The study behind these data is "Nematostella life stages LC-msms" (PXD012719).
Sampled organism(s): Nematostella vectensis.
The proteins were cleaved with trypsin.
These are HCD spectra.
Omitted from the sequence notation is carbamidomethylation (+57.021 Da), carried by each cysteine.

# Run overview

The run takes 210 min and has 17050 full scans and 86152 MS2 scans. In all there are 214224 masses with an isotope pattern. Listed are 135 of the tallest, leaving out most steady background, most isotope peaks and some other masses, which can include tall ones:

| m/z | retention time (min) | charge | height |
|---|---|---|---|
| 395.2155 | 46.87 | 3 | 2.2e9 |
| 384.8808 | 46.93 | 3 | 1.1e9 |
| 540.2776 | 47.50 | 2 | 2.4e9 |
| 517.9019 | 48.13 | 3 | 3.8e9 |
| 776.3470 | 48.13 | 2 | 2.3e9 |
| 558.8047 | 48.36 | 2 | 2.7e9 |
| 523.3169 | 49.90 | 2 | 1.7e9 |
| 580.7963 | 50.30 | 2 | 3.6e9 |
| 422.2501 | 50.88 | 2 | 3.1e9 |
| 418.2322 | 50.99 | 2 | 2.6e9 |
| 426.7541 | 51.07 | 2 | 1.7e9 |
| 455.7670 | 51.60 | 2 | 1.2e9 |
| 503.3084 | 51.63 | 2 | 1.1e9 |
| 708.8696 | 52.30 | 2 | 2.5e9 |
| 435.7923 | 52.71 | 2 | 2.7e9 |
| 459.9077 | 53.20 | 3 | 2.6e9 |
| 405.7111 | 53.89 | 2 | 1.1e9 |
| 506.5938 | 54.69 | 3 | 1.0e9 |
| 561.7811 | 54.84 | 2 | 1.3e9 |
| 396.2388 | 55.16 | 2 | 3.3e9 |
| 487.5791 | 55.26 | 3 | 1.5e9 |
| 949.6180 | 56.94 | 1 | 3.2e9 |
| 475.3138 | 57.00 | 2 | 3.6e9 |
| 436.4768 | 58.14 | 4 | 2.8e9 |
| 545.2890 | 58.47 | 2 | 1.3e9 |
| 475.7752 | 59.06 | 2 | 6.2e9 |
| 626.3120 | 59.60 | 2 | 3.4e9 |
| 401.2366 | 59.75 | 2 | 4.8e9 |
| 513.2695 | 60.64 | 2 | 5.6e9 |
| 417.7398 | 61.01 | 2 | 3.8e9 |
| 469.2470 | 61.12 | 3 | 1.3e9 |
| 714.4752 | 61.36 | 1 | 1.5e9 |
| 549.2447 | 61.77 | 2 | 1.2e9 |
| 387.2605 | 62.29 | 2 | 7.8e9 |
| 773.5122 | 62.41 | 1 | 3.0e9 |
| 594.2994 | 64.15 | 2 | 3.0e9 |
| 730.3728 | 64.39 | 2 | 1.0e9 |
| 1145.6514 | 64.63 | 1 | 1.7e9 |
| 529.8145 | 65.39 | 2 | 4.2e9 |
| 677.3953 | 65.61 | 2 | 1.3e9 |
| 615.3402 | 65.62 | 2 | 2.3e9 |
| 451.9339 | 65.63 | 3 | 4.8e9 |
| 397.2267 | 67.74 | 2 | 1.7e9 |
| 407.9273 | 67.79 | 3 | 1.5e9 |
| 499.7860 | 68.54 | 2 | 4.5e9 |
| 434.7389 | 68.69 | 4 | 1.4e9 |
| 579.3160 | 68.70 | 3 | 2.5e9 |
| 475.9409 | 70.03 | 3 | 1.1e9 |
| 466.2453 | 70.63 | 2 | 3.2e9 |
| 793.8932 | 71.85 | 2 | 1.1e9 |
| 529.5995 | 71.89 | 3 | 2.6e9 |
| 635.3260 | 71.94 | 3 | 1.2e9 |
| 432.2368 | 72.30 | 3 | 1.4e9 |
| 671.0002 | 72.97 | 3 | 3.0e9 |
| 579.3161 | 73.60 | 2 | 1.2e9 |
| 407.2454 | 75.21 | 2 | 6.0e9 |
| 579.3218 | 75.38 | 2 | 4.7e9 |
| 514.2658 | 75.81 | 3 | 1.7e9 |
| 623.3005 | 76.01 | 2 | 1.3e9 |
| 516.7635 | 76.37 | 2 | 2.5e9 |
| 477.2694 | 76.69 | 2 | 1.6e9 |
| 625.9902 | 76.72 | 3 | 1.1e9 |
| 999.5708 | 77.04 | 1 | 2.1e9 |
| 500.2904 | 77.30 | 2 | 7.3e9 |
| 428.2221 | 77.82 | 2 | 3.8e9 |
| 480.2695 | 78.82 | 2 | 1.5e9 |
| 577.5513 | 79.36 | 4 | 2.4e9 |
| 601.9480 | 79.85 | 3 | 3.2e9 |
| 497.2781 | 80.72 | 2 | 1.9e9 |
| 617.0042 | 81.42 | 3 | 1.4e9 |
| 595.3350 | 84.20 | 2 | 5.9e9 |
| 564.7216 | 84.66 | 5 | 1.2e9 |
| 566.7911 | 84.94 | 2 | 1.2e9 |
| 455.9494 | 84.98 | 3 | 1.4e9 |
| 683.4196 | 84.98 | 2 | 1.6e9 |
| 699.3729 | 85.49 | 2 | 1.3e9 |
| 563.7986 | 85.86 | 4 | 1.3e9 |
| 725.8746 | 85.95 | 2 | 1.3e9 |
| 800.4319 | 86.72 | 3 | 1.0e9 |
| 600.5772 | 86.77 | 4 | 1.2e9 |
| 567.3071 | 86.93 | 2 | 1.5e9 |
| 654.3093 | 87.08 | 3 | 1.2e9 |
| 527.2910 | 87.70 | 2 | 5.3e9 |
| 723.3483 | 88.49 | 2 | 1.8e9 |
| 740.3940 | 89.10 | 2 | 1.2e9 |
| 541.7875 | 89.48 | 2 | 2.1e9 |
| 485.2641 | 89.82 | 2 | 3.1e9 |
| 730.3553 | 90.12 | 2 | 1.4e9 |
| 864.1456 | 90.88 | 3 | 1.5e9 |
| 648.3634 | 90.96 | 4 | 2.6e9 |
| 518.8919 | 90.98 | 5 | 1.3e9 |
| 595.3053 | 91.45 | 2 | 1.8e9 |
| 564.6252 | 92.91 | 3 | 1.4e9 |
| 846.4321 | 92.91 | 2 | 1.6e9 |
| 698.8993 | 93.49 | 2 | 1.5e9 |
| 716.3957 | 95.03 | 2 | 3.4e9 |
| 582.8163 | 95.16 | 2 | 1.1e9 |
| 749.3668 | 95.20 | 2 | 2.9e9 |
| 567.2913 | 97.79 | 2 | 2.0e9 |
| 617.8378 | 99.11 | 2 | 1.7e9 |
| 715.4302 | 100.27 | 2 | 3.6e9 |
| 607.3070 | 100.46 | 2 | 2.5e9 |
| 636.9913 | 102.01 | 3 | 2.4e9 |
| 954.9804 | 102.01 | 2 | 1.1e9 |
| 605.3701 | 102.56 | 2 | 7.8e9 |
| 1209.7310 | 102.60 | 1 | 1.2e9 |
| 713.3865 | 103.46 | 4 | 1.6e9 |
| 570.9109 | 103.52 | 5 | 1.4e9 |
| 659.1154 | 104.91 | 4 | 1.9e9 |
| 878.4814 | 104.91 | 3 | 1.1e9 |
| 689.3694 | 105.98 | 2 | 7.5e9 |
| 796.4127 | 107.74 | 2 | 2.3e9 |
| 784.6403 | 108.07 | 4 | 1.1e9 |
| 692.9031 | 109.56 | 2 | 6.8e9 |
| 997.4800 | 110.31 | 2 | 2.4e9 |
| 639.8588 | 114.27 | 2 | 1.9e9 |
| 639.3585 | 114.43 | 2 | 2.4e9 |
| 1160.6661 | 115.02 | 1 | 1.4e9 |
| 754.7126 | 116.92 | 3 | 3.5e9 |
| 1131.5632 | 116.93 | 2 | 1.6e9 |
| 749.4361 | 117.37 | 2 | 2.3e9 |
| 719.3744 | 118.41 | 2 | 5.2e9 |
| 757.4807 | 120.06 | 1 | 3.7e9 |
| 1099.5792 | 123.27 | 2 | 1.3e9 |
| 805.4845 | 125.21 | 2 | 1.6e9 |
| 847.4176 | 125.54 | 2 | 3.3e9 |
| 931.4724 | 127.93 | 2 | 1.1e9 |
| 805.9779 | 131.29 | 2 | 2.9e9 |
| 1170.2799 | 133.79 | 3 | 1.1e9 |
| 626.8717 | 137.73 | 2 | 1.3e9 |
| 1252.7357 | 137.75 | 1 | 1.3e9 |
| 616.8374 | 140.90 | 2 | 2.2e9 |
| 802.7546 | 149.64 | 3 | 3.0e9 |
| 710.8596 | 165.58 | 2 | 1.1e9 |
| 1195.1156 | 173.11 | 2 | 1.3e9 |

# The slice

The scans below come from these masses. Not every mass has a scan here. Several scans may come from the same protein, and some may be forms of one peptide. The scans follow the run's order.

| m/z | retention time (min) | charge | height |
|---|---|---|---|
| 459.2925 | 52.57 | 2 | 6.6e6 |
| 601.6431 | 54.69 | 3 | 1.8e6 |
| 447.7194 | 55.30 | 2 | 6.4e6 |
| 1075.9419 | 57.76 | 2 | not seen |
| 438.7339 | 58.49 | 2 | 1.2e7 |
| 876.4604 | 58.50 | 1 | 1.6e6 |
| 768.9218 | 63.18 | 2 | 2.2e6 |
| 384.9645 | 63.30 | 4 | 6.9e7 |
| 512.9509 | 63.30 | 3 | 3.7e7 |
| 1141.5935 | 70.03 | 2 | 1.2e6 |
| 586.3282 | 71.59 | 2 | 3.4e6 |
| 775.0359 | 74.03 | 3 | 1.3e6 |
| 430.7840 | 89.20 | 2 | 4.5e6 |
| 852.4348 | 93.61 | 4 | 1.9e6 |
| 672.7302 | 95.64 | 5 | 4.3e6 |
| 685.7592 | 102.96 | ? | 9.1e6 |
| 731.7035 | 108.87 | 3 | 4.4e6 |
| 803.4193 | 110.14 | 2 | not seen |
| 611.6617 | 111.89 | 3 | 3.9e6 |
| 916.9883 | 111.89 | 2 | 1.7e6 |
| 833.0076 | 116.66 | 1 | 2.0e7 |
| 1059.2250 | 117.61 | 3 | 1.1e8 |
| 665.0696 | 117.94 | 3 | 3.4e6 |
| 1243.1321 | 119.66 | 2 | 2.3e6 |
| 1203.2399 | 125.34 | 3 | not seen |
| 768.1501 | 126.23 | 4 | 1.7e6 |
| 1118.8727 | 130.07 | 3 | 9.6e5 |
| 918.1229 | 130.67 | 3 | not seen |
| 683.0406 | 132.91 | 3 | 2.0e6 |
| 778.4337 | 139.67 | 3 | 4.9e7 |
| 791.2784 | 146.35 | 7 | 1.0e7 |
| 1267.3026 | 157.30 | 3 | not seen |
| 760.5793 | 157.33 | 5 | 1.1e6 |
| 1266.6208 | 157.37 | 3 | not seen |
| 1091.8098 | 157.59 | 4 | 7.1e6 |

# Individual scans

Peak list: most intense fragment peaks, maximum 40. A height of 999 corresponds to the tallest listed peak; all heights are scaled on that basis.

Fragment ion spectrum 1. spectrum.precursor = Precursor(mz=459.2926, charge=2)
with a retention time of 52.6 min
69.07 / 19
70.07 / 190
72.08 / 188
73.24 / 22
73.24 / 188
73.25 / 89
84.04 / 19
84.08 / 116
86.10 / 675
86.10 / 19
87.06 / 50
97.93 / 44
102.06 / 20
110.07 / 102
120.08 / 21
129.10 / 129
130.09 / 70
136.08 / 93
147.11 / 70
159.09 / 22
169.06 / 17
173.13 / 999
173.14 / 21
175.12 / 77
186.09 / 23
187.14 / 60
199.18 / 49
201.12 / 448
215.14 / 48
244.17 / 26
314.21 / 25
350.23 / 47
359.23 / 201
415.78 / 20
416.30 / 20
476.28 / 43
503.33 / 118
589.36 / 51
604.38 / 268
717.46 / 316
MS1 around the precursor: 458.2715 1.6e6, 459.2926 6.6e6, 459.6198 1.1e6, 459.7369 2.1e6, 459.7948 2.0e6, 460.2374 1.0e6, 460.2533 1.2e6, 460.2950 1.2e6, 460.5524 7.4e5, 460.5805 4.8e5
Annotation: a2 = 173.13 | imm. L/I = 86.10 | b2 = 201.12 | y6 = 717.46 | y5 = 604.38 | y6 2+ = 359.23 | y1-H2O = 129.10 | y4 = 503.33 | imm. K-NH3 = 84.08 | y1-NH3 = 130.09 | y1 = 147.11 | LT-CO internal = 187.14 | LT internal = 215.14 | y6-H2O 2+ = 350.23 | b3 = 314.21 | y3 = 416.30 | y7 2+ = 415.78
Match: SILTSLRK
ID confidence: high
Close rivals: none close
From: UBC core domain-containing protein (NEMVEDRAFT_v1g195236, A7T0T9)

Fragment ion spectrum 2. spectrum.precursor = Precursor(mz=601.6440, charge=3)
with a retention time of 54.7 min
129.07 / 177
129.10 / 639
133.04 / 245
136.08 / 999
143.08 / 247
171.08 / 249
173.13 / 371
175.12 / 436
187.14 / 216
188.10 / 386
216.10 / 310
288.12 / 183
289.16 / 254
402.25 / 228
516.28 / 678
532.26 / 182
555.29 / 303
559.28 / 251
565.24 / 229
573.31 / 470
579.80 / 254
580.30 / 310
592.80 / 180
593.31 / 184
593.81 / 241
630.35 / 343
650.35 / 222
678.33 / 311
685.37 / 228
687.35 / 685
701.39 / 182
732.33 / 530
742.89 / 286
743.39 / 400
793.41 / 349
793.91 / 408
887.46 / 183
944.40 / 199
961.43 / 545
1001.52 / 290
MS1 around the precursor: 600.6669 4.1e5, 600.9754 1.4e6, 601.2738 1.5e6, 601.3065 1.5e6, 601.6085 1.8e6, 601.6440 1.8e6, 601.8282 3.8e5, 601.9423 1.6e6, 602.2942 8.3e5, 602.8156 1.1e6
Annotation: y5 = 516.28 | y1-H2O = 129.10 | y15 2+ isotope = 793.91 | y14 2+ isotope = 743.39 | a2 = 188.10 | y15 2+ = 793.41 | b2 = 216.10 | y14 2+ = 742.89 | y11 2+ isotope = 593.81 | y13 2+ = 685.37 | y11 2+ = 593.31 | y8 = 887.46
Match: NTTDALNALNKEPQGSK via the M+2 peak
ID confidence: fairly high
Close rivals: none close
From: Mo25-like protein (NEMVEDRAFT_v1g185991, A7S5R7)

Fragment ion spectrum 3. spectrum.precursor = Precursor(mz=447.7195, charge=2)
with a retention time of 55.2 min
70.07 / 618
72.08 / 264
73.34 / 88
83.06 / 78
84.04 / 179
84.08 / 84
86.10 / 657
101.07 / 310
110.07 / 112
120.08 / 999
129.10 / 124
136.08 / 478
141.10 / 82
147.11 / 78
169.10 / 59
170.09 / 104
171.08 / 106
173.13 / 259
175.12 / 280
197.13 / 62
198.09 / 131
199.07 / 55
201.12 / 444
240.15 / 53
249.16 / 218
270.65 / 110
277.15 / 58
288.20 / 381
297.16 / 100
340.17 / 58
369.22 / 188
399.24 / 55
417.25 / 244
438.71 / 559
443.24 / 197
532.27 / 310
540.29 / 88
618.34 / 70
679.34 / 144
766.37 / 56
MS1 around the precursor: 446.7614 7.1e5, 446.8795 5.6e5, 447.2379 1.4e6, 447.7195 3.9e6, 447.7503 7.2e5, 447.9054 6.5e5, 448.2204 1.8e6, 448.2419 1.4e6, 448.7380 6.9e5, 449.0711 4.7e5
Annotation: imm. F = 120.08 | imm. L/I = 86.10 | p-H2O 2+ = 438.71 | y2 = 288.20 | a1 = 101.07 | y4 = 532.27 | y1 = 175.12 | y3 = 417.25 | imm. E-H2O = 84.04 | y5 = 679.34 | b2-H2O = 198.09 | y5 2+ = 340.17 | y6 = 766.37 | y3-H2O = 399.24 | b2-NH3 = 199.07
Match: QSFDELR
ID confidence: high
Close rivals: none close
From: Pyruvate kinase (NEMVEDRAFT_v1g157664, A7RER9)

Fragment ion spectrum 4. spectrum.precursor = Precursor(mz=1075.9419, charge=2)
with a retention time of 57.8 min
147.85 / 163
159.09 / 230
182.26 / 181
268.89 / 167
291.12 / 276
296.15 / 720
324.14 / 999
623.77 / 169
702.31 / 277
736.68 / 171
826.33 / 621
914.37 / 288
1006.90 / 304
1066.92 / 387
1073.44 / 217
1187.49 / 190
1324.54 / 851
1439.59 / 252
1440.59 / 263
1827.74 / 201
Annotation: b2 = 324.14 | y10 = 1324.54 | a2 = 296.15 | b6 = 826.33 | p-NH3 2+ = 1066.92 | y15 2+ = 1006.90 | y5 = 702.31 | y11 isotope = 1440.59 | y11 = 1439.59 | imm. W = 159.09 | y8 = 1073.44 | y9 = 1187.49
Match: HWNCLDHNNQEFGYCR via the M+1 peak
ID confidence: fairly high
Close rivals: none close
From: NADH dehydrogenase [ubiquinone] 1 alpha subcomplex subunit 8 (NEMVEDRAFT_v1g17799, A7SPN0)

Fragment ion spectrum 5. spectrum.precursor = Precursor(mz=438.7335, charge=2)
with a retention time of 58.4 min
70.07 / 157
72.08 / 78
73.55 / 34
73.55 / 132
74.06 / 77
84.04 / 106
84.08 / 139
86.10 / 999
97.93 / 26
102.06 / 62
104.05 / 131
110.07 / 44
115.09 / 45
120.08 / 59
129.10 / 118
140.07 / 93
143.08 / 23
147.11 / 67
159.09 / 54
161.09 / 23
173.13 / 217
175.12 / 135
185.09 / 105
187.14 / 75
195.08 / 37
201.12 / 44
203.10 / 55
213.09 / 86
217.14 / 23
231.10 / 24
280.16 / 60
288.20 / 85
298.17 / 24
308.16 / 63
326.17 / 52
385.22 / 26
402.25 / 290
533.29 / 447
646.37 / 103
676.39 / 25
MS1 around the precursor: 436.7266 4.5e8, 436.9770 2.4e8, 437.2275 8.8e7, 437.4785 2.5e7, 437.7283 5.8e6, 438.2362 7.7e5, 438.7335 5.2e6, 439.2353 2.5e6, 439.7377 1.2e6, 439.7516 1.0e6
Annotation: imm. L/I = 86.10 | y4 = 533.29 | y3 = 402.25 | y1 = 175.12 | imm. M = 104.05 | imm. E-H2O = 84.04 | y5 = 646.37 | b2-H2O = 213.09 | y2 = 288.20 | imm. T = 74.06 | a1 = 102.06 | a2 = 203.10 | b3-H2O = 326.17 | y3-NH3 = 385.22 | b2 = 231.10
Match: ETIMNIR
ID confidence: high
Close rivals: none close
From: Pyruvate kinase (NEMVEDRAFT_v1g157664, A7RER9)

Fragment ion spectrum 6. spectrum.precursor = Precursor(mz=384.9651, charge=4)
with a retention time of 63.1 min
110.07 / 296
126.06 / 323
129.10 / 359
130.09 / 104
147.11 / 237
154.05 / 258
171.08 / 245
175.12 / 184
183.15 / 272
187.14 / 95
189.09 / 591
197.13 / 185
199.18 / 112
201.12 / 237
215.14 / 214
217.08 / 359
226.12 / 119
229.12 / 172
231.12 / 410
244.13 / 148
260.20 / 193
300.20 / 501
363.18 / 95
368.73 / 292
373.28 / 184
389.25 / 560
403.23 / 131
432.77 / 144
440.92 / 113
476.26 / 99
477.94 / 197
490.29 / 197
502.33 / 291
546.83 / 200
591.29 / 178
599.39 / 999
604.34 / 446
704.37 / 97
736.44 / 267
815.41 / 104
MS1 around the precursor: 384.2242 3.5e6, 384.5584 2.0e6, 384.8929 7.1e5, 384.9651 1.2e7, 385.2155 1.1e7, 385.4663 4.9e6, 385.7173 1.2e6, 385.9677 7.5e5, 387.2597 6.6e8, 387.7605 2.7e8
Annotation: y5 = 599.39 | a2 = 189.09 | y3 = 389.25 | y5 2+ = 300.20 | y10 2+ = 604.34 | b2 = 217.08 | imm. H = 110.07 | y6 2+ = 368.73 | y4 = 502.33 | y6 = 736.44 | LD-CO internal = 201.12 | LT internal = 215.14 | y9 2+ = 546.83 | y8 2+ = 490.29 | LT-H2O internal = 197.13 | y1 = 175.12 | LD internal = 229.12 | DK internal = 244.13 | y7 2+ = 432.77 | y10 3+ = 403.23 | y11 3+ = 440.92 | LT-CO internal = 187.14
Match: SELDIDKHPLTIR
ID confidence: high
Close rivals: none close
From: Pyruvate kinase (NEMVEDRAFT_v1g157664, A7RER9)

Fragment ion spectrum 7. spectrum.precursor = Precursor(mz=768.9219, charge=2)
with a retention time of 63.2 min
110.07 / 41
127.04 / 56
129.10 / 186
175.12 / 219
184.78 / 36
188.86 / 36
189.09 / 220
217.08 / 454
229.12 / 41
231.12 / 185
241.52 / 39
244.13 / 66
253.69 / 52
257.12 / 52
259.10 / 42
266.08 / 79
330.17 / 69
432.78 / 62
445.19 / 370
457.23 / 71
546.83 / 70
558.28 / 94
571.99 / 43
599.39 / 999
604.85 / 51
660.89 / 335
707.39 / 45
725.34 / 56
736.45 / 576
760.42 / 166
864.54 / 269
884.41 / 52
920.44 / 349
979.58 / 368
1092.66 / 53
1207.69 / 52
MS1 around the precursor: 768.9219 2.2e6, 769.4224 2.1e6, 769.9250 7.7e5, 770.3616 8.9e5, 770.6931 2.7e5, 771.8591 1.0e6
Same neutral mass as scan 6, at another charge and at about the same time. Recurring here: scan 6's b2, y1, y5, y6, y7 2+ and y9 2+.
Annotation: y5 = 599.39 | y6 = 736.45 | b2 = 217.08 | b4 = 445.19 | y8 = 979.58 | b8-H2O = 920.44 | y11 2+ = 660.89 | y7 = 864.54 | a2 = 189.09 | y1 = 175.12 | p-NH3 2+ = 760.42 | b5 = 558.28 | LDID internal = 457.23 | y9 2+ = 546.83 | b3 = 330.17 | DK internal = 244.13 | y7 2+ = 432.78 | y9 = 1092.66 | y10 = 1207.69 | imm. H = 110.07 | LD internal = 229.12
Match: SELDIDKHPLTIR
ID confidence: high
Close rivals: none close
From: Pyruvate kinase (NEMVEDRAFT_v1g157664, A7RER9)

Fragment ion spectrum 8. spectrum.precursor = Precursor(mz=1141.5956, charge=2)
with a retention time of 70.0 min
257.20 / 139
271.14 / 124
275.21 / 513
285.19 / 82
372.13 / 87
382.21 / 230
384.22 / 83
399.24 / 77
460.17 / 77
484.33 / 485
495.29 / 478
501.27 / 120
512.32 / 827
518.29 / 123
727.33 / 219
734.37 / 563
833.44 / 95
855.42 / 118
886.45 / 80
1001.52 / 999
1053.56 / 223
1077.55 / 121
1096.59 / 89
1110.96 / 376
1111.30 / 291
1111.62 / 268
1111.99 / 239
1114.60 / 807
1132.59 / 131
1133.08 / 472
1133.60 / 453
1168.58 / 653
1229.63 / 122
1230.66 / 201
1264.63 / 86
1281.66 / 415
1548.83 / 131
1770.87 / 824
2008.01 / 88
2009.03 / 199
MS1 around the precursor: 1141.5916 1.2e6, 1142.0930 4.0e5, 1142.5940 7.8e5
Annotation: y9 = 1001.52 | b5 = 512.32 | y16 = 1770.87 | y10 = 1114.60 | b11 = 1168.58 | y6 = 734.37 | y2 = 275.21 | a5 = 484.33 | b5-NH3 = 495.29 | p-NH3 2+ = 1133.08 | b12 = 1281.66 | b4-NH3 = 382.21 | b10 = 1053.56 | b19 isotope = 2009.03 | a3 = 257.20 | p-H2O 2+ = 1132.59 | b15 = 1548.83 | GVN internal = 271.14 | y4 = 518.29 | y11 = 1229.63 | y20 2+ = 1077.55 | y4-NH3 = 501.27 | y7 = 833.44 | y10-H2O = 1096.59 | b19 = 2008.01 | PNC internal = 372.13 | b12-NH3 = 1264.63 | b3 = 285.19 | y8-H2O = 886.45 | b4 = 399.24 | SEQD internal = 460.17
Match: KGVNLPNCAVDLPAVSEQDKK
ID confidence: high
Close rivals: none close
From: Pyruvate kinase (NEMVEDRAFT_v1g157664, A7RER9)

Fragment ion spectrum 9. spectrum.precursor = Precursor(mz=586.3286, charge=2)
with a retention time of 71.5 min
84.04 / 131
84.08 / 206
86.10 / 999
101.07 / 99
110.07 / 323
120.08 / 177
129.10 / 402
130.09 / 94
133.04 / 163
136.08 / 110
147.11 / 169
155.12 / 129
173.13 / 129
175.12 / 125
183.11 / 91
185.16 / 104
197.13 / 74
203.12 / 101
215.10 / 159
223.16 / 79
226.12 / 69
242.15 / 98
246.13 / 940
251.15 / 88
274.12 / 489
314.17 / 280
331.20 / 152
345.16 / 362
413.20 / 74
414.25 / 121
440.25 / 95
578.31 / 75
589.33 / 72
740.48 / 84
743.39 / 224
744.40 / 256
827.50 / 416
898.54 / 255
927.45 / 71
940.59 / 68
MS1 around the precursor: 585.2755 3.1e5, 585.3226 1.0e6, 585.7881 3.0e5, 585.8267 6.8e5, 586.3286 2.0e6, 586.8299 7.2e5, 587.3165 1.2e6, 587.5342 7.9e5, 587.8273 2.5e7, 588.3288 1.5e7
Annotation: imm. L/I = 86.10 | a2 = 246.13 | b2 = 274.12 | y7 = 827.50 | y1-H2O = 129.10 | b3 = 345.16 | y8 = 898.54 | imm. K-NH3 = 84.08 | y1 = 147.11 | a1 = 133.04 | imm. Q-NH3 = 84.04 | y7 2+ = 414.25 | imm. Q = 101.07 | LQ internal = 242.15 | PTLQ internal = 440.25 | y1-NH3 = 130.09
Match: CLAPTLQLQK
ID confidence: fairly high
Close rivals: none close
From: Glypican-5 (NEMVEDRAFT_v1g134347, A7SVQ0)

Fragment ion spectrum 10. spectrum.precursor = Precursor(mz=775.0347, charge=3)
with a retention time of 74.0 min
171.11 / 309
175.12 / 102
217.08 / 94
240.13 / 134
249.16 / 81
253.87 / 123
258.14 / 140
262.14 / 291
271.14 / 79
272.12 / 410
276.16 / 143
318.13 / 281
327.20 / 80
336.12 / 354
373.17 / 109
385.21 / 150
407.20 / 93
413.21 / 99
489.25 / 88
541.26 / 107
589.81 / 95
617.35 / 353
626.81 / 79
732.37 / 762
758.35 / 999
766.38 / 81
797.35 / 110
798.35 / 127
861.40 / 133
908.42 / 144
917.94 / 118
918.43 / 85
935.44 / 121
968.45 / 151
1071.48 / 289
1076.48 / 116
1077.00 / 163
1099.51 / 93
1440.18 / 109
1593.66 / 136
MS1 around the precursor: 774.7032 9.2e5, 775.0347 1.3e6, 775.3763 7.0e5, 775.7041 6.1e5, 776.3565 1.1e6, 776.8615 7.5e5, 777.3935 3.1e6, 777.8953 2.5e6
Annotation: b2 = 171.11 | y8 = 1071.48 | SET internal = 318.13 | y15 2+ = 968.45 | y7 = 908.42 | y2 = 276.16 | b3 = 258.14 | y12 = 1593.66 | b3-H2O = 240.13 | y13 2+ = 861.40 | y14 2+ = 917.94 | y12 2+ = 797.35 | y3 = 407.20 | y4-NH3 = 489.25
Match: GLSETLKPCHQYCLEVMEK via the M+1 peak
ID confidence: high
Close rivals: none close
From: Glypican-5 (NEMVEDRAFT_v1g134347, A7SVQ0)

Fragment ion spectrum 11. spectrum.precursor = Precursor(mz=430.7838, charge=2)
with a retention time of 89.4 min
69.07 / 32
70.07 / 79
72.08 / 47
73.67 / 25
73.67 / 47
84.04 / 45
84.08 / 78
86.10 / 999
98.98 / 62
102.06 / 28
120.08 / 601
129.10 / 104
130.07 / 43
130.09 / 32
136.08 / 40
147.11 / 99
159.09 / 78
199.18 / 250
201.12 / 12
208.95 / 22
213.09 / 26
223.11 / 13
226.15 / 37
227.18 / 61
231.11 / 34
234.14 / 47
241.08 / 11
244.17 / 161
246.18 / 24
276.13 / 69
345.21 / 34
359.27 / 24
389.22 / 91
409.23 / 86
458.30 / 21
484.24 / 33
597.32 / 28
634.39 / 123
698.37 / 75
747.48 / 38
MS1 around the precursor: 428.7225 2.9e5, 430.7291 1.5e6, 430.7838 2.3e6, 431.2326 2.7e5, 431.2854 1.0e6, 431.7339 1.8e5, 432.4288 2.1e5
Annotation: imm. L/I = 86.10 | imm. F = 120.08 | a2 = 199.18 | y4 2+ = 244.17 | y5 = 634.39 | y1-H2O = 129.10 | y1 = 147.11 | LFQ internal = 389.22 | imm. K-NH3 = 84.08 | FQ internal = 276.13 | b2 = 227.18 | imm. V = 72.08 | imm. Q-NH3 = 84.04 | y6 = 747.48 | y1-NH3 = 130.09 | y3 = 359.27 | y2 = 246.18
Match: ILFQLVK
ID confidence: high
Close rivals: none close
From: Mo25-like protein (NEMVEDRAFT_v1g185991, A7S5R7)

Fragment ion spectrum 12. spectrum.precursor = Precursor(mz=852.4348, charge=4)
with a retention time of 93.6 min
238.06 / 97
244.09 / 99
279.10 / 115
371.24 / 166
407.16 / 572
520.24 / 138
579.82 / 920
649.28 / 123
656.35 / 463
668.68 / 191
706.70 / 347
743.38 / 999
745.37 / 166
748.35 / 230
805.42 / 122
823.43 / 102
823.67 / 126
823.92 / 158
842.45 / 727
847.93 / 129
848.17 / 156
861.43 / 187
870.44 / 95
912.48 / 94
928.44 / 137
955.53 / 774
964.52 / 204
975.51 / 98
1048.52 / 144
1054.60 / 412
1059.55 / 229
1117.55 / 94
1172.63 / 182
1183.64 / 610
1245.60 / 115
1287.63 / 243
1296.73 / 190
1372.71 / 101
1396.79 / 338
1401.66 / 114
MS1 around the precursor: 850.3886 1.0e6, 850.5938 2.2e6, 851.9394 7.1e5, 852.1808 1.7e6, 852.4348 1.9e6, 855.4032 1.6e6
Annotation: b19 3+ = 706.70 | y11 = 1287.63 | b9 = 1059.55 | b18 3+ = 668.68 | b16-NH3 2+ = 861.43 | b10 = 1172.63 | y19 2+ = 1048.52 | y12 = 1401.66 | y8 = 912.48
Match: DIRFPTSLELHGSDAVHKNPDYSAMYVTIK via the M+2 peak
ID confidence: low
Close rivals: none close
From: Mitochondrial enolase superfamily member 1 (NEMVEDRAFT_v1g157829, A7RF96), if the peptide is right

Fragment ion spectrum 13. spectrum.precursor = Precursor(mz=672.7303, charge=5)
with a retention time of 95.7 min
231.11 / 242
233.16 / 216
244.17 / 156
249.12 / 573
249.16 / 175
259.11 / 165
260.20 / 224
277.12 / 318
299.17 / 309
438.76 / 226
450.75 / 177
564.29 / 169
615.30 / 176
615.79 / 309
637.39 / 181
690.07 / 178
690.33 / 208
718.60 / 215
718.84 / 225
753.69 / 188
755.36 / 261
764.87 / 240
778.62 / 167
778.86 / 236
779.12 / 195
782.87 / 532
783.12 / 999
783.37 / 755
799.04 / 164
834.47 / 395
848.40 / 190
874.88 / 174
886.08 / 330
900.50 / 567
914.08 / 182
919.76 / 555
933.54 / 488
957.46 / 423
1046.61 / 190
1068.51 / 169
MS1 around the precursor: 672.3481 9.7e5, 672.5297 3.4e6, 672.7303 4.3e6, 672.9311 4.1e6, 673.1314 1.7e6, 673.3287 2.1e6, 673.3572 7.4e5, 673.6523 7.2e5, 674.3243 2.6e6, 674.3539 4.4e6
Annotation: y22 3+ = 919.76 | y23 3+ = 957.46 | y21 3+ = 886.08 | y7-H2O 2+ = 438.76 | y2 = 260.20 | y5 = 637.39 | y19 3+ = 799.04
Match: LVEFLTNFHNDRTEDEQFNDEKTYLIK via the M+1 peak
ID confidence: low
Close rivals: none close
From: Mo25-like protein (NEMVEDRAFT_v1g185991, A7S5R7), if the peptide is right

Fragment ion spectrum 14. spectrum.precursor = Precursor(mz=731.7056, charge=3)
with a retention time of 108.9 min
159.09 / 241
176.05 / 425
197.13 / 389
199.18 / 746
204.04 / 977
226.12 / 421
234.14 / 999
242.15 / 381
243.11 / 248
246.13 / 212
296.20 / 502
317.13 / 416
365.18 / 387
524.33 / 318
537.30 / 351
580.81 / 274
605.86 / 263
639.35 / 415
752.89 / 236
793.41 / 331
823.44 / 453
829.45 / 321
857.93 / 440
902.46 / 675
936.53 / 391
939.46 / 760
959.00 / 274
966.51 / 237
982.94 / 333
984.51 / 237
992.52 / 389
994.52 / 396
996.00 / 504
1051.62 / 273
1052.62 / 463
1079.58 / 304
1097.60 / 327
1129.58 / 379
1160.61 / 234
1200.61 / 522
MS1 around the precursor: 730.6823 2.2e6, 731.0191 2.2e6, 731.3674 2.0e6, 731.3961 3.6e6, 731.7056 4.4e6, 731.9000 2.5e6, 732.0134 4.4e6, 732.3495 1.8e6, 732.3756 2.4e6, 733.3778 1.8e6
Annotation: y15 2+ = 902.46 | b9-H2O = 994.52 | b2 = 242.15 | y12 2+ = 752.89
Match: LQFGNQPQVYNHFLDIMK via the M+1 peak
ID confidence: low
Close rivals: none close
From: Paired amphipathic helix protein Sin3a (NEMVEDRAFT_v1g104010, A7S4D8), if the peptide is right

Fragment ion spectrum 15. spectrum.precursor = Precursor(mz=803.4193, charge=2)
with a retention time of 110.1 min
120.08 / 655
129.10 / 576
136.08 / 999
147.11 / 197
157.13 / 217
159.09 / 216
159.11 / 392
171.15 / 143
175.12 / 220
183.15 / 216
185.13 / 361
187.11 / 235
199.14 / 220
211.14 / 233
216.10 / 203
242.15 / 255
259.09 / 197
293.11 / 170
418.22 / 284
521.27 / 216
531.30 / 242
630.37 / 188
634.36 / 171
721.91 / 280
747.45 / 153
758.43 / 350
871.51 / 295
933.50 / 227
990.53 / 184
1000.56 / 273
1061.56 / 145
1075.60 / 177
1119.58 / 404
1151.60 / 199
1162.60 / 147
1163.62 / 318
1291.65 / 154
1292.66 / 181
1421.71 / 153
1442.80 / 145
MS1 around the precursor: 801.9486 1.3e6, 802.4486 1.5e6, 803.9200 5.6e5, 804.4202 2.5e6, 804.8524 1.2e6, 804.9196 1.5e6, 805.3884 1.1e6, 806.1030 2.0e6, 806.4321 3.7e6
Annotation: imm. Y = 136.08 | b2 = 185.13 | y6 = 758.43 | y9 = 1163.62 | y7 = 871.51 | y3 = 418.22 | y8 = 1000.56 | IQ internal = 242.15 | y4 = 531.30 | y1 = 175.12 | a2 = 157.13 | imm. W = 159.09 | EE internal = 259.09 | y5 = 630.37 | y10 = 1292.66 | EY internal = 293.11 | y11 = 1421.71
Match: IAEEYEIQVLGWR
ID confidence: high
Close rivals: none close
From: glutamate synthase (ferredoxin) (NEMVEDRAFT_v1g210038, A7SC80)

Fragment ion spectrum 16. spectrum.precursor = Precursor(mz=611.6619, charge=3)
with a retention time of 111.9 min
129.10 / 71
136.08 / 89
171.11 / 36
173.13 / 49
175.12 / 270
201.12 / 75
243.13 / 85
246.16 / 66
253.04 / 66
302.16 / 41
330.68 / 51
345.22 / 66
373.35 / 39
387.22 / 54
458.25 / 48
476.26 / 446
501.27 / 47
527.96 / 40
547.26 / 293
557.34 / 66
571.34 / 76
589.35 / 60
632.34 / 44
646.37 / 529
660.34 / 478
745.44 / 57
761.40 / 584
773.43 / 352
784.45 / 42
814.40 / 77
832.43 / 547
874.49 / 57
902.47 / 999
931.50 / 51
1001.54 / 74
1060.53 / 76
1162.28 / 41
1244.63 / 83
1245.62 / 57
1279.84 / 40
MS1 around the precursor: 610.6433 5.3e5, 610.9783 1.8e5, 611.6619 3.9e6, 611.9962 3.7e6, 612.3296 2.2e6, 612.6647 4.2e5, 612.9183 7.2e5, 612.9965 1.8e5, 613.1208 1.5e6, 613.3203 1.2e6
Annotation: b7 = 902.47 | y7 = 761.40 | y8 = 832.43 | y6 = 646.37 | b5 = 660.34 | y4 = 476.26 | b6 = 773.43 | b4 = 547.26 | y1 = 175.12 | EI internal = 243.13 | b11 = 1244.63 | y10 = 1060.53 | b8 = 1001.54 | y2 = 246.16 | y3 = 345.22 | y5 = 589.35 | b6 2+ = 387.22 | y9 = 931.50 | b5 2+ = 330.68 | y4-H2O = 458.25 | b8 2+ = 501.27 | GIM internal = 302.16 | VA internal = 171.11
Match: RFNEILEVADGIMVAR
ID confidence: high
Close rivals: none close
From: Pyruvate kinase (NEMVEDRAFT_v1g157664, A7RER9)

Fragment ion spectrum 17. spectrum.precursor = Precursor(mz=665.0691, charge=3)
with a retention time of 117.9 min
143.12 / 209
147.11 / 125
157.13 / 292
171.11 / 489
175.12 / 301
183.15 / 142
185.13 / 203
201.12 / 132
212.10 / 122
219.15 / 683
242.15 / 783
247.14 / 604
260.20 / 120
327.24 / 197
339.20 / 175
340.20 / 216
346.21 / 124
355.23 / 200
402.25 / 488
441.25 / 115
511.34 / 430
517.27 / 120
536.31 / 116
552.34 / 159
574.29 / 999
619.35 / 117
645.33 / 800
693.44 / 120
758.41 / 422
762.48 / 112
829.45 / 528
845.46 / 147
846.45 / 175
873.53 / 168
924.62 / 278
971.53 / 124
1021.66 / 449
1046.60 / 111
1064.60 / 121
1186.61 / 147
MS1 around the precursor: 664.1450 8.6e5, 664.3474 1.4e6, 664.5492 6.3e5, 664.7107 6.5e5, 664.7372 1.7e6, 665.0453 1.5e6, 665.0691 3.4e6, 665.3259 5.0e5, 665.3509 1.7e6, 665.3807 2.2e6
Annotation: a2 = 219.15 | b2 = 247.14 | y9 = 1021.66 | y9 2+ = 511.34 | y8 = 924.62 | PNK internal = 340.20 | y16 2+ = 873.53 | PILDI internal = 552.34 | y1 = 147.11 | b3 = 346.21 | b9 = 971.53 | y2 = 260.20 | PNKT internal = 441.25
Match: VFVANPNKTPPILDILLK via the M+1 peak
ID confidence: fairly high
Close rivals: none close
From: Mo25-like protein (NEMVEDRAFT_v1g185991, A7S5R7)

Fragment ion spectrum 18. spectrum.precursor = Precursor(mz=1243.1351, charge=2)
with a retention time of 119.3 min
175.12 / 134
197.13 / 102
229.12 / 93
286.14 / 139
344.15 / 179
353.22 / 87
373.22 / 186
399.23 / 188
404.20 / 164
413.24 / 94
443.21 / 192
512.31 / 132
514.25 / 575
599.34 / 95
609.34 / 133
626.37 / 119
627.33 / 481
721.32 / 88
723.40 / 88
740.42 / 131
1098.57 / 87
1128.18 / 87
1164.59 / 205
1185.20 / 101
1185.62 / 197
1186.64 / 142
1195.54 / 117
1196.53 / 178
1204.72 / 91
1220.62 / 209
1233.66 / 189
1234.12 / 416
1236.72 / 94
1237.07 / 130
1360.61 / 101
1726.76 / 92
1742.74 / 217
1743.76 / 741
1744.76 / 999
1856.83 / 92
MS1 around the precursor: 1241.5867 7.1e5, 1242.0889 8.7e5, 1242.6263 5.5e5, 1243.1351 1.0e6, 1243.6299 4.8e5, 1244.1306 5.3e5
Annotation: p-NH3 2+ = 1234.12 | y20 2+ = 1164.59 | y10 = 1185.62 | y3 = 373.22 | y1 = 175.12 | y5-NH3 = 609.34 | y6 = 740.42 | y5 = 626.37 | y6-NH3 = 723.40 | y9 = 1098.57 | b4 = 353.22
Match: GVPVICATQMLESMVQNPRPTR via the M+1 peak
ID confidence: fairly high
Close rivals: none close
From: Pyruvate kinase (NEMVEDRAFT_v1g157664, A7RER9)

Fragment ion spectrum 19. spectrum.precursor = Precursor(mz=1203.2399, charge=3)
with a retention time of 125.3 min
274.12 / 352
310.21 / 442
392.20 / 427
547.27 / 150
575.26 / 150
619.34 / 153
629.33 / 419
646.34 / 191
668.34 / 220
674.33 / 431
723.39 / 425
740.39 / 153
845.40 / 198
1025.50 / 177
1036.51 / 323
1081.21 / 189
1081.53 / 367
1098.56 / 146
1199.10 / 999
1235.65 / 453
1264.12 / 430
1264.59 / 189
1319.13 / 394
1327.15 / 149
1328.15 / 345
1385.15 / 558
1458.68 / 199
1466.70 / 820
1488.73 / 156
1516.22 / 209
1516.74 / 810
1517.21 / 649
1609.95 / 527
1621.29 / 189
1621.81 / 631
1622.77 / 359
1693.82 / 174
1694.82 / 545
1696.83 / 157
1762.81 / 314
Annotation: y21 2+ = 1199.10 | y25 2+ = 1466.70 | y24 2+ = 1385.15 | y29 2+ = 1694.82 | y11 = 1235.65 | PIV internal = 310.21 | b6 = 674.33 | y4 = 392.20 | y7 = 723.39 | y18 2+ = 1036.51 | y26 2+ = 1516.22 | y28 2+ = 1621.29 | b5 = 575.26 | a5 = 547.27
Match: GCFPIVYDQEPLDNVLEEHDQRLDFALGMGK via the M+2 peak
ID confidence: fairly high
Close rivals: none close
From: Pyruvate kinase (NEMVEDRAFT_v1g157664, A7RER9)

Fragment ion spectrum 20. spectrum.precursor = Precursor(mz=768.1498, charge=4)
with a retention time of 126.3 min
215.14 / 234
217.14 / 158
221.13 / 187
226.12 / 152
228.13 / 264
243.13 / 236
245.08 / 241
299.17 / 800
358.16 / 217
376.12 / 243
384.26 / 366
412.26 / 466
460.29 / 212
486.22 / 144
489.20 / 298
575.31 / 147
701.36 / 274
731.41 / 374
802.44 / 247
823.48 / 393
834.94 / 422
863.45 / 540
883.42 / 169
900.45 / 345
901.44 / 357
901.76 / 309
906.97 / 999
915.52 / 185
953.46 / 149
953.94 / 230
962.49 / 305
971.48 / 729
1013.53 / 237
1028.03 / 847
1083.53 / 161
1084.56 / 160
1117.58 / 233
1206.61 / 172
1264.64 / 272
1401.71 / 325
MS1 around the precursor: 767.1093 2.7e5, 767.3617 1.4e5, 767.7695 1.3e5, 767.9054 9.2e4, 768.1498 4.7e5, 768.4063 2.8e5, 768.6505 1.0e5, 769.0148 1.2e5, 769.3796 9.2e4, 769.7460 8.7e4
Annotation: y18 2+ = 906.97 | y20 2+ = 1028.03 | b3 = 299.17 | y19 2+ = 971.48 | y17 2+ = 863.45 | b4 = 412.26 | y16 2+ = 834.94 | y7 = 731.41 | a4 = 384.26 | b8 = 900.45 | y13 = 1401.71 | y19-H2O 2+ = 962.49 | IMDE internal = 489.20 | y13 2+ = 701.36 | y12 = 1264.64 | NI internal = 228.13 | y8 = 802.44 | MDE internal = 376.12 | DE internal = 245.08 | b9 = 1013.53 | EI internal = 243.13 | EI-CO internal = 215.14 | y11 = 1117.58 | DEI internal = 358.16 | y4 = 460.29 | y9 = 915.52 | y23 2+ = 1206.61 | b8-NH3 = 883.42 | y21 2+ = 1084.56 | GPA internal = 226.12 | y5 = 575.31
Match: LANIIMDEILESGPAVHFSDIAGVDNAKK via the M+2 peak
ID confidence: high
Close rivals: none close
From: Spastin (v1g144095, A7T395)

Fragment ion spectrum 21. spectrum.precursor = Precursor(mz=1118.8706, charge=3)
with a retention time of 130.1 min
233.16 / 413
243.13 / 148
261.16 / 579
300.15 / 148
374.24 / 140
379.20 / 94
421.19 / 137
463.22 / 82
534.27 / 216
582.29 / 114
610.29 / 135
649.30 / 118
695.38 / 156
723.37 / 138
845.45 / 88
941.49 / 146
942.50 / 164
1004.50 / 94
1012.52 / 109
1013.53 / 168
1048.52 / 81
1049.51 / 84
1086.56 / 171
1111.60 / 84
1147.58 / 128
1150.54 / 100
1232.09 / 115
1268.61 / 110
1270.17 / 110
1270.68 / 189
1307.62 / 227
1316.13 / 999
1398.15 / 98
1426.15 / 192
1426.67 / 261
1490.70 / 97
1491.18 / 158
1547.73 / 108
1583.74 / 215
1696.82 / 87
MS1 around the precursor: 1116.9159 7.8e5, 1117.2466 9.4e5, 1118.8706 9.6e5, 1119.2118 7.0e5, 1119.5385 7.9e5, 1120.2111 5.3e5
Annotation: y23 2+ = 1316.13 | b2 = 261.16 | a2 = 233.16 | y23-NH3 2+ = 1307.62 | y4 = 534.27 | y13 = 1583.74 | y25 2+ = 1426.15 | a6 = 695.38 | LE internal = 243.13 | LEG internal = 300.15 | b3 = 374.24 | b6 = 723.37 | y3 = 421.19 | y9 = 1147.58 | y5 = 649.30 | b22 2+ = 1232.09 | y20 2+ = 1150.54 | y26 2+ = 1490.70 | y14 = 1696.82 | y18 2+ = 1049.51 | LEGY internal = 463.22
Match: LFLEGYPAYTTSAGWLGYTDKQIEDLCNK via the M+1 peak
ID confidence: fairly high
Close rivals: none close
From: Mitochondrial enolase superfamily member 1 (NEMVEDRAFT_v1g157829, A7RF96)

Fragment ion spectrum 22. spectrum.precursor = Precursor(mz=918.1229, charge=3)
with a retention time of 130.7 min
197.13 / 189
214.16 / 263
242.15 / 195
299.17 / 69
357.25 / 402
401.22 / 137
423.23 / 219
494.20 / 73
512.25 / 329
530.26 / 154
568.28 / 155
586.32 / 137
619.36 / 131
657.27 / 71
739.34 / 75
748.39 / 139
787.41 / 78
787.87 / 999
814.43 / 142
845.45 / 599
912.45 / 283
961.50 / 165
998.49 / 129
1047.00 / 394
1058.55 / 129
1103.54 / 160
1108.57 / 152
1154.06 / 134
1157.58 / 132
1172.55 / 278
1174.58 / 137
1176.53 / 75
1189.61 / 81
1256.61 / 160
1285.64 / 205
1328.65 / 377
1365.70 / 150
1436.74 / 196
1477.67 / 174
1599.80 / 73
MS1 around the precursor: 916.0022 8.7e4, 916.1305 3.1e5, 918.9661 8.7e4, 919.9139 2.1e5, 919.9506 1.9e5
Annotation: y3 = 357.25 | y19 2+ = 1047.00 | p-NH3 3+ = 912.45 | a2 = 214.16 | y13 = 1436.74 | b2 = 242.15 | y8 = 961.50 | y20 2+ = 1103.54 | b11-H2O 2+ = 568.28 | b5-NH3 = 530.26 | y9 = 1108.57 | y12 = 1365.70 | y7 = 814.43 | y5 = 586.32 | y21 2+ = 1154.06 | y14 = 1599.80 | PDSGH internal = 494.20 | b3 = 299.17
Match: QLGFTLPDSGHYASGIFFLDNDPIK
ID confidence: high
Close rivals: none close
From: glutamate synthase (ferredoxin) (NEMVEDRAFT_v1g210038, A7SC80)

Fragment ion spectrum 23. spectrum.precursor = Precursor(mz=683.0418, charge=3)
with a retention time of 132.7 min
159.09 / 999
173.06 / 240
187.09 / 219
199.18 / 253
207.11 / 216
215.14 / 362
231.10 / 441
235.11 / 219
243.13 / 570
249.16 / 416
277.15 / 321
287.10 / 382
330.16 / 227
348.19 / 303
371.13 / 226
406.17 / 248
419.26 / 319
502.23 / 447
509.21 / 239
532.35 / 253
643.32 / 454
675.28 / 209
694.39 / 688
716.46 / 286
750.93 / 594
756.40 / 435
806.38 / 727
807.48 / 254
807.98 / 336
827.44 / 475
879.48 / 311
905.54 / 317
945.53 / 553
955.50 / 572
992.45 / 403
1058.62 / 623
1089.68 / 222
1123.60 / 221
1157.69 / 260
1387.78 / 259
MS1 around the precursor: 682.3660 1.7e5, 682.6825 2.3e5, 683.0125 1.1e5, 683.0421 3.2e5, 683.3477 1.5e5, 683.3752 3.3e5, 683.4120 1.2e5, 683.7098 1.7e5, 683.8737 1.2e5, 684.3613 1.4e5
Annotation: y13 2+ = 694.39 | y10 = 1058.62 | y14 2+ = 750.93 | y9 = 945.53 | b3 = 287.10 | y15 2+ isotope = 807.98 | y4 = 419.26 | y7 = 716.46 | y11 = 1157.69 | y13 = 1387.78 | y15 2+ = 807.48 | y5 = 532.35 | b2 = 173.06 | TEV internal = 330.16
Match: GDNFLITEVLNDALLGSKK
ID confidence: high
Close rivals: none close
From: Pyruvate kinase (NEMVEDRAFT_v1g157664, A7RER9)

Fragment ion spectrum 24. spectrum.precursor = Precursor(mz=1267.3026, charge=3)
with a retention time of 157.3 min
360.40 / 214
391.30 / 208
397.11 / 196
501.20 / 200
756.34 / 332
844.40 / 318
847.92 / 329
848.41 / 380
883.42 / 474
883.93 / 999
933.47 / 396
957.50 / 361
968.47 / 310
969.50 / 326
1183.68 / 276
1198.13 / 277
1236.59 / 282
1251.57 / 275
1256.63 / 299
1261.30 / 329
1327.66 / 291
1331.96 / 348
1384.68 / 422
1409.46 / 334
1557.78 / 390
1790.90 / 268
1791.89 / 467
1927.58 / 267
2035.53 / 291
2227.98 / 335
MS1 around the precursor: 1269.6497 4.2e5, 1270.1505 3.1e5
Annotation: b17 2+ isotope = 883.93 | b17 2+ = 883.42 | y17 isotope = 1791.89 | y13 = 1384.68 | y8 = 957.50 | b16 2+ = 847.92 | y7 = 844.40 | b19 2+ = 968.47 | y11 = 1256.63 | y12 = 1327.66 | b11 = 1251.57 | y17 = 1790.90
Match: HNLEGYADTHISTAIAAVAASFTAGADAIICLTHTGR via the M+3 peak
ID confidence: fairly high
Close rivals: none close
From: Pyruvate kinase (NEMVEDRAFT_v1g157664, A7RER9)

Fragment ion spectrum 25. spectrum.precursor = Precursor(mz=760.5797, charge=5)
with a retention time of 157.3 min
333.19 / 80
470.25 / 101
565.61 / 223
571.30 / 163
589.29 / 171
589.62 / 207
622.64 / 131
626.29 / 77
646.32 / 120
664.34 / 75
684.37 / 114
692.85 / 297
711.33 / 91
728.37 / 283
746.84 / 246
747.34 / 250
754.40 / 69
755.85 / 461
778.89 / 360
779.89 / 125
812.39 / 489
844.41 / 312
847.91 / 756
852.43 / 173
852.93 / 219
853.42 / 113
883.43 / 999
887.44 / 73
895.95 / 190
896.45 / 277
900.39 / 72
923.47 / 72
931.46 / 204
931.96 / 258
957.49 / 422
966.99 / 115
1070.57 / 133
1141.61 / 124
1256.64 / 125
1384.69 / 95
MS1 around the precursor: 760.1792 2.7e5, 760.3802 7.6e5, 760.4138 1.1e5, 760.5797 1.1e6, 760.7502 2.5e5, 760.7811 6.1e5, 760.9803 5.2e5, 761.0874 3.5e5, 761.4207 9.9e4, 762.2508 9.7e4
Annotation: b17 2+ = 883.43 | b16 2+ = 847.91 | b15 2+ = 812.39 | b14 2+ = 755.85 | y8 = 957.49 | y15 2+ = 778.89 | y7 = 844.41 | y13 2+ = 692.85 | y14 2+ = 728.37 | y17 2+ isotope = 896.45 | y18 2+ isotope = 931.96 | b14-H2O 2+ isotope = 747.34 | b14-H2O 2+ = 746.84 | b16 3+ = 565.61 | y16 2+ isotope = 852.93 | b17 3+ isotope = 589.62 | y18 2+ = 931.46 | y17 2+ = 895.95 | y16 2+ = 852.43 | b17 3+ = 589.29 | y5 = 571.30 | y9 = 1070.57 | y11 = 1256.64 | y10 = 1141.61 | y19 2+ = 966.99 | y6 = 684.37 | y4 = 470.25 | y13 = 1384.69 | b13-H2O 2+ = 711.33 | y3 = 333.19 | b11 2+ = 626.29 | y12 2+ = 664.34 | y17-NH3 2+ = 887.44 | b8 = 900.39
Match: HNLEGYADTHISTAIAAVAASFTAGADAIICLTHTGR via the M+2 peak
ID confidence: high
Close rivals: none close
From: Pyruvate kinase (NEMVEDRAFT_v1g157664, A7RER9)

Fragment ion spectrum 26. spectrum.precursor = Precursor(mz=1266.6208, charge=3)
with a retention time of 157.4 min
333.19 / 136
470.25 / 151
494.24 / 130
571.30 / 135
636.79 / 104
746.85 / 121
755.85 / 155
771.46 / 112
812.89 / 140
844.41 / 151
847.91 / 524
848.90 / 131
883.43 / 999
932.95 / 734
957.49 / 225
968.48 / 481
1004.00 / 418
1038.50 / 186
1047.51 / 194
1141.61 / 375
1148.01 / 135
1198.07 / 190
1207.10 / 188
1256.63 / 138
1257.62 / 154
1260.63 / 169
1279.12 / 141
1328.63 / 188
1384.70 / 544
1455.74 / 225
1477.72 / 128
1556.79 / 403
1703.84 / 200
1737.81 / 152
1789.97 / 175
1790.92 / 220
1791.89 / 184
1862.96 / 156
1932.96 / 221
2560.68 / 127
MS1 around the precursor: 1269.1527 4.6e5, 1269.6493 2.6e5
Annotation: b17 2+ = 883.43 | b18 2+ = 932.95 | y13 = 1384.70 | b16 2+ = 847.91 | b19 2+ = 968.48 | b20 2+ = 1004.00 | y15 = 1556.79 | y10 = 1141.61 | y14 = 1455.74 | y8 = 957.49 | y19 = 1932.96 | y16 = 1703.84 | b21 2+ = 1047.51 | b24-H2O 2+ = 1198.07 | b24 2+ = 1207.10 | b27 2+ = 1328.63 | b21-H2O 2+ = 1038.50 | p-NH3 3+ = 1260.63 | b14 2+ = 755.85 | y4 = 470.25 | y7 = 844.41 | y11 = 1256.63 | y3 = 333.19 | y5 = 571.30 | b4 = 494.24 | b14-H2O 2+ = 746.85
Match: HNLEGYADTHISTAIAAVAASFTAGADAIICLTHTGR via the M+1 peak
ID confidence: high
Close rivals: none close
From: Pyruvate kinase (NEMVEDRAFT_v1g157664, A7RER9)

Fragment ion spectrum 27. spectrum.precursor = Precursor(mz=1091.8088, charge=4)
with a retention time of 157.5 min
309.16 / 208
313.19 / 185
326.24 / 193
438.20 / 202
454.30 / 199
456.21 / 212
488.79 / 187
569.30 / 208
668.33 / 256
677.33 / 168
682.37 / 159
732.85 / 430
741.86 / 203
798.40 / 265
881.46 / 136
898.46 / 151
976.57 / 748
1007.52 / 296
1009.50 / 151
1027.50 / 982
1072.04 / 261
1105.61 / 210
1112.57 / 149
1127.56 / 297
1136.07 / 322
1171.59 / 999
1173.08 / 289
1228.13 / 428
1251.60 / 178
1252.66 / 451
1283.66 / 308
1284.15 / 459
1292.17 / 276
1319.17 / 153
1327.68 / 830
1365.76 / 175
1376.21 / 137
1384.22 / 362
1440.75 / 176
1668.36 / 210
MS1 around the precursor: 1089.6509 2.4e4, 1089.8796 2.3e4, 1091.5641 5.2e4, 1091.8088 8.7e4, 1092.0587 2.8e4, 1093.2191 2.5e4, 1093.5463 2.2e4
Annotation: y19 2+ = 1171.59 | b10 = 1027.50 | y22 2+ = 1327.68 | y8 = 976.57 | y10 = 1252.66 | y20 2+ = 1228.13 | y23 2+ = 1384.22 | y18 2+ = 1136.07 | y21-NH3 2+ = 1283.66 | y18-NH3 2+ = 1127.56 | y16 2+ = 1007.52 | y21 2+ = 1292.17 | y17 2+ = 1072.04 | EPQT internal = 456.21 | y9 = 1105.61 | y28 2+ = 1668.36 | PQTEL internal = 569.30 | b4 = 454.30 | b3 = 326.24 | y8 2+ = 488.79 | IAQ internal = 313.19 | y24 2+ = 1440.75 | y11 = 1365.76 | PQTELI internal = 682.37 | y22-NH3 2+ = 1319.17 | b9 = 898.46 | b10-H2O = 1009.50 | y28 3+ = 1112.57
Match: VILQGSGDQEPQTELIAQLAQEFYNSHLFEPLLNNLHR via the M+2 peak
ID confidence: fairly high
Close rivals: none close
From: Mo25-like protein (NEMVEDRAFT_v1g185991, A7S5R7)

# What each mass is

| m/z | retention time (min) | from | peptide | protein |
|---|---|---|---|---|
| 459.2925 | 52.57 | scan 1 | SILTSLRK | UBC core domain-containing protein (A7T0T9) |
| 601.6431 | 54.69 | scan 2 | NTTDALNALNKEPQGSK via the M+2 peak | Mo25-like protein (A7S5R7) |
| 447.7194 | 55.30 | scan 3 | QSFDELR | Pyruvate kinase (A7RER9) |
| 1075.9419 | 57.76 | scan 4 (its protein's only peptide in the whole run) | HWNCLDHNNQEFGYCR via the M+1 peak | NADH dehydrogenase [ubiquinone] 1 alpha subcomplex subunit 8 (A7SPN0) (rests on one peptide) |
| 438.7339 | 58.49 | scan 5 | ETIMNIR | Pyruvate kinase (A7RER9) |
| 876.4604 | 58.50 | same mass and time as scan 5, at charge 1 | ETIMNIR | Pyruvate kinase (A7RER9) |
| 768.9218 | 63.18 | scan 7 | SELDIDKHPLTIR | Pyruvate kinase (A7RER9) |
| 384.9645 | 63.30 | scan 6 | SELDIDKHPLTIR | Pyruvate kinase (A7RER9) |
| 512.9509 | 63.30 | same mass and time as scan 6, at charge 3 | SELDIDKHPLTIR | Pyruvate kinase (A7RER9) |
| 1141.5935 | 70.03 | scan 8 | KGVNLPNCAVDLPAVSEQDKK | Pyruvate kinase (A7RER9) |
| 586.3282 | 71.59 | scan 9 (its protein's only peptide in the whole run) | CLAPTLQLQK | Glypican-5 (A7SVQ0) (rests on one peptide) |
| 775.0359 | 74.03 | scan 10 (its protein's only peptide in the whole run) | GLSETLKPCHQYCLEVMEK via the M+1 peak | Glypican-5 (A7SVQ0) (rests on one peptide) |
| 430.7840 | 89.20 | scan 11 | ILFQLVK | Mo25-like protein (A7S5R7) |
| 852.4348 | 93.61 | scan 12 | DIRFPTSLELHGSDAVHKNPDYSAMYVTIK via the M+2 peak (uncertain) | Mitochondrial enolase superfamily member 1 (A7RF96), if the peptide is right |
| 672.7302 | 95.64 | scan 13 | LVEFLTNFHNDRTEDEQFNDEKTYLIK via the M+1 peak (uncertain) | Mo25-like protein (A7S5R7), if the peptide is right |
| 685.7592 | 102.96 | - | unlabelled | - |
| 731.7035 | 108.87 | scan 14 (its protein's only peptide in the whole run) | LQFGNQPQVYNHFLDIMK via the M+1 peak (only a guess) | Paired amphipathic helix protein Sin3a (A7S4D8), if the peptide is right (rests on one peptide) |
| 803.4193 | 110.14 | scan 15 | IAEEYEIQVLGWR | glutamate synthase (ferredoxin) (A7SC80) |
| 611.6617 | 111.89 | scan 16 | RFNEILEVADGIMVAR | Pyruvate kinase (A7RER9) |
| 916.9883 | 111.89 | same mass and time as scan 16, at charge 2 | RFNEILEVADGIMVAR | Pyruvate kinase (A7RER9) |
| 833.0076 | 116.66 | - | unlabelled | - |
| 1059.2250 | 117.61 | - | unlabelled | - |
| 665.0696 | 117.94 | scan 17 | VFVANPNKTPPILDILLK via the M+1 peak | Mo25-like protein (A7S5R7) |
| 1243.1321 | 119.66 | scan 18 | GVPVICATQMLESMVQNPRPTR via the M+1 peak | Pyruvate kinase (A7RER9) |
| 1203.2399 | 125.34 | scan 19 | GCFPIVYDQEPLDNVLEEHDQRLDFALGMGK via the M+2 peak | Pyruvate kinase (A7RER9) |
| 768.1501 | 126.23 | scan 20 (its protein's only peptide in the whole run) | LANIIMDEILESGPAVHFSDIAGVDNAKK via the M+2 peak | v1g144095 (rests on one peptide) |
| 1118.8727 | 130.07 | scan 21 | LFLEGYPAYTTSAGWLGYTDKQIEDLCNK via the M+1 peak | Mitochondrial enolase superfamily member 1 (A7RF96) |
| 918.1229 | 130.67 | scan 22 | QLGFTLPDSGHYASGIFFLDNDPIK | glutamate synthase (ferredoxin) (A7SC80) |
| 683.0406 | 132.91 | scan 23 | GDNFLITEVLNDALLGSKK | Pyruvate kinase (A7RER9) |
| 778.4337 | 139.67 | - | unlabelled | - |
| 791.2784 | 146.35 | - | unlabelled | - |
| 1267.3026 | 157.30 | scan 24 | HNLEGYADTHISTAIAAVAASFTAGADAIICLTHTGR via the M+3 peak | Pyruvate kinase (A7RER9) |
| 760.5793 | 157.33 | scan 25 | HNLEGYADTHISTAIAAVAASFTAGADAIICLTHTGR via the M+2 peak | Pyruvate kinase (A7RER9) |
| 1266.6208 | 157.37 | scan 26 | HNLEGYADTHISTAIAAVAASFTAGADAIICLTHTGR via the M+1 peak | Pyruvate kinase (A7RER9) |
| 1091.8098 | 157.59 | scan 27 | VILQGSGDQEPQTELIAQLAQEFYNSHLFEPLLNNLHR via the M+2 peak | Mo25-like protein (A7S5R7) |

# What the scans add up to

- Scans 2, 11, 17 and 27: 4 peptides of Mo25-like protein (NEMVEDRAFT_v1g185991, A7S5R7). These scans cover residues 17-33, 51-88, 125-131 and 279-296 of its 335 residues. Scan 13 may belong here too.
- Scans 3, 5, 6, 7, 8, 16, 18, 19, 23, 24, 25 and 26: 9 peptides of Pyruvate kinase (NEMVEDRAFT_v1g157664, A7RER9). These scans cover residues 34-46, 89-95, 184-222, 274-289, 316-337, 388-431 and 463-493 of its 556 residues.
- Scans 9 and 10: 2 peptides of Glypican-5 (NEMVEDRAFT_v1g134347, A7SVQ0). These scans cover residues 156-184 of its 206 residues.
- Scans 15 and 22: 2 peptides of glutamate synthase (ferredoxin) (NEMVEDRAFT_v1g210038, A7SC80). These scans cover residues 86-110 and 121-133 of its 204 residues.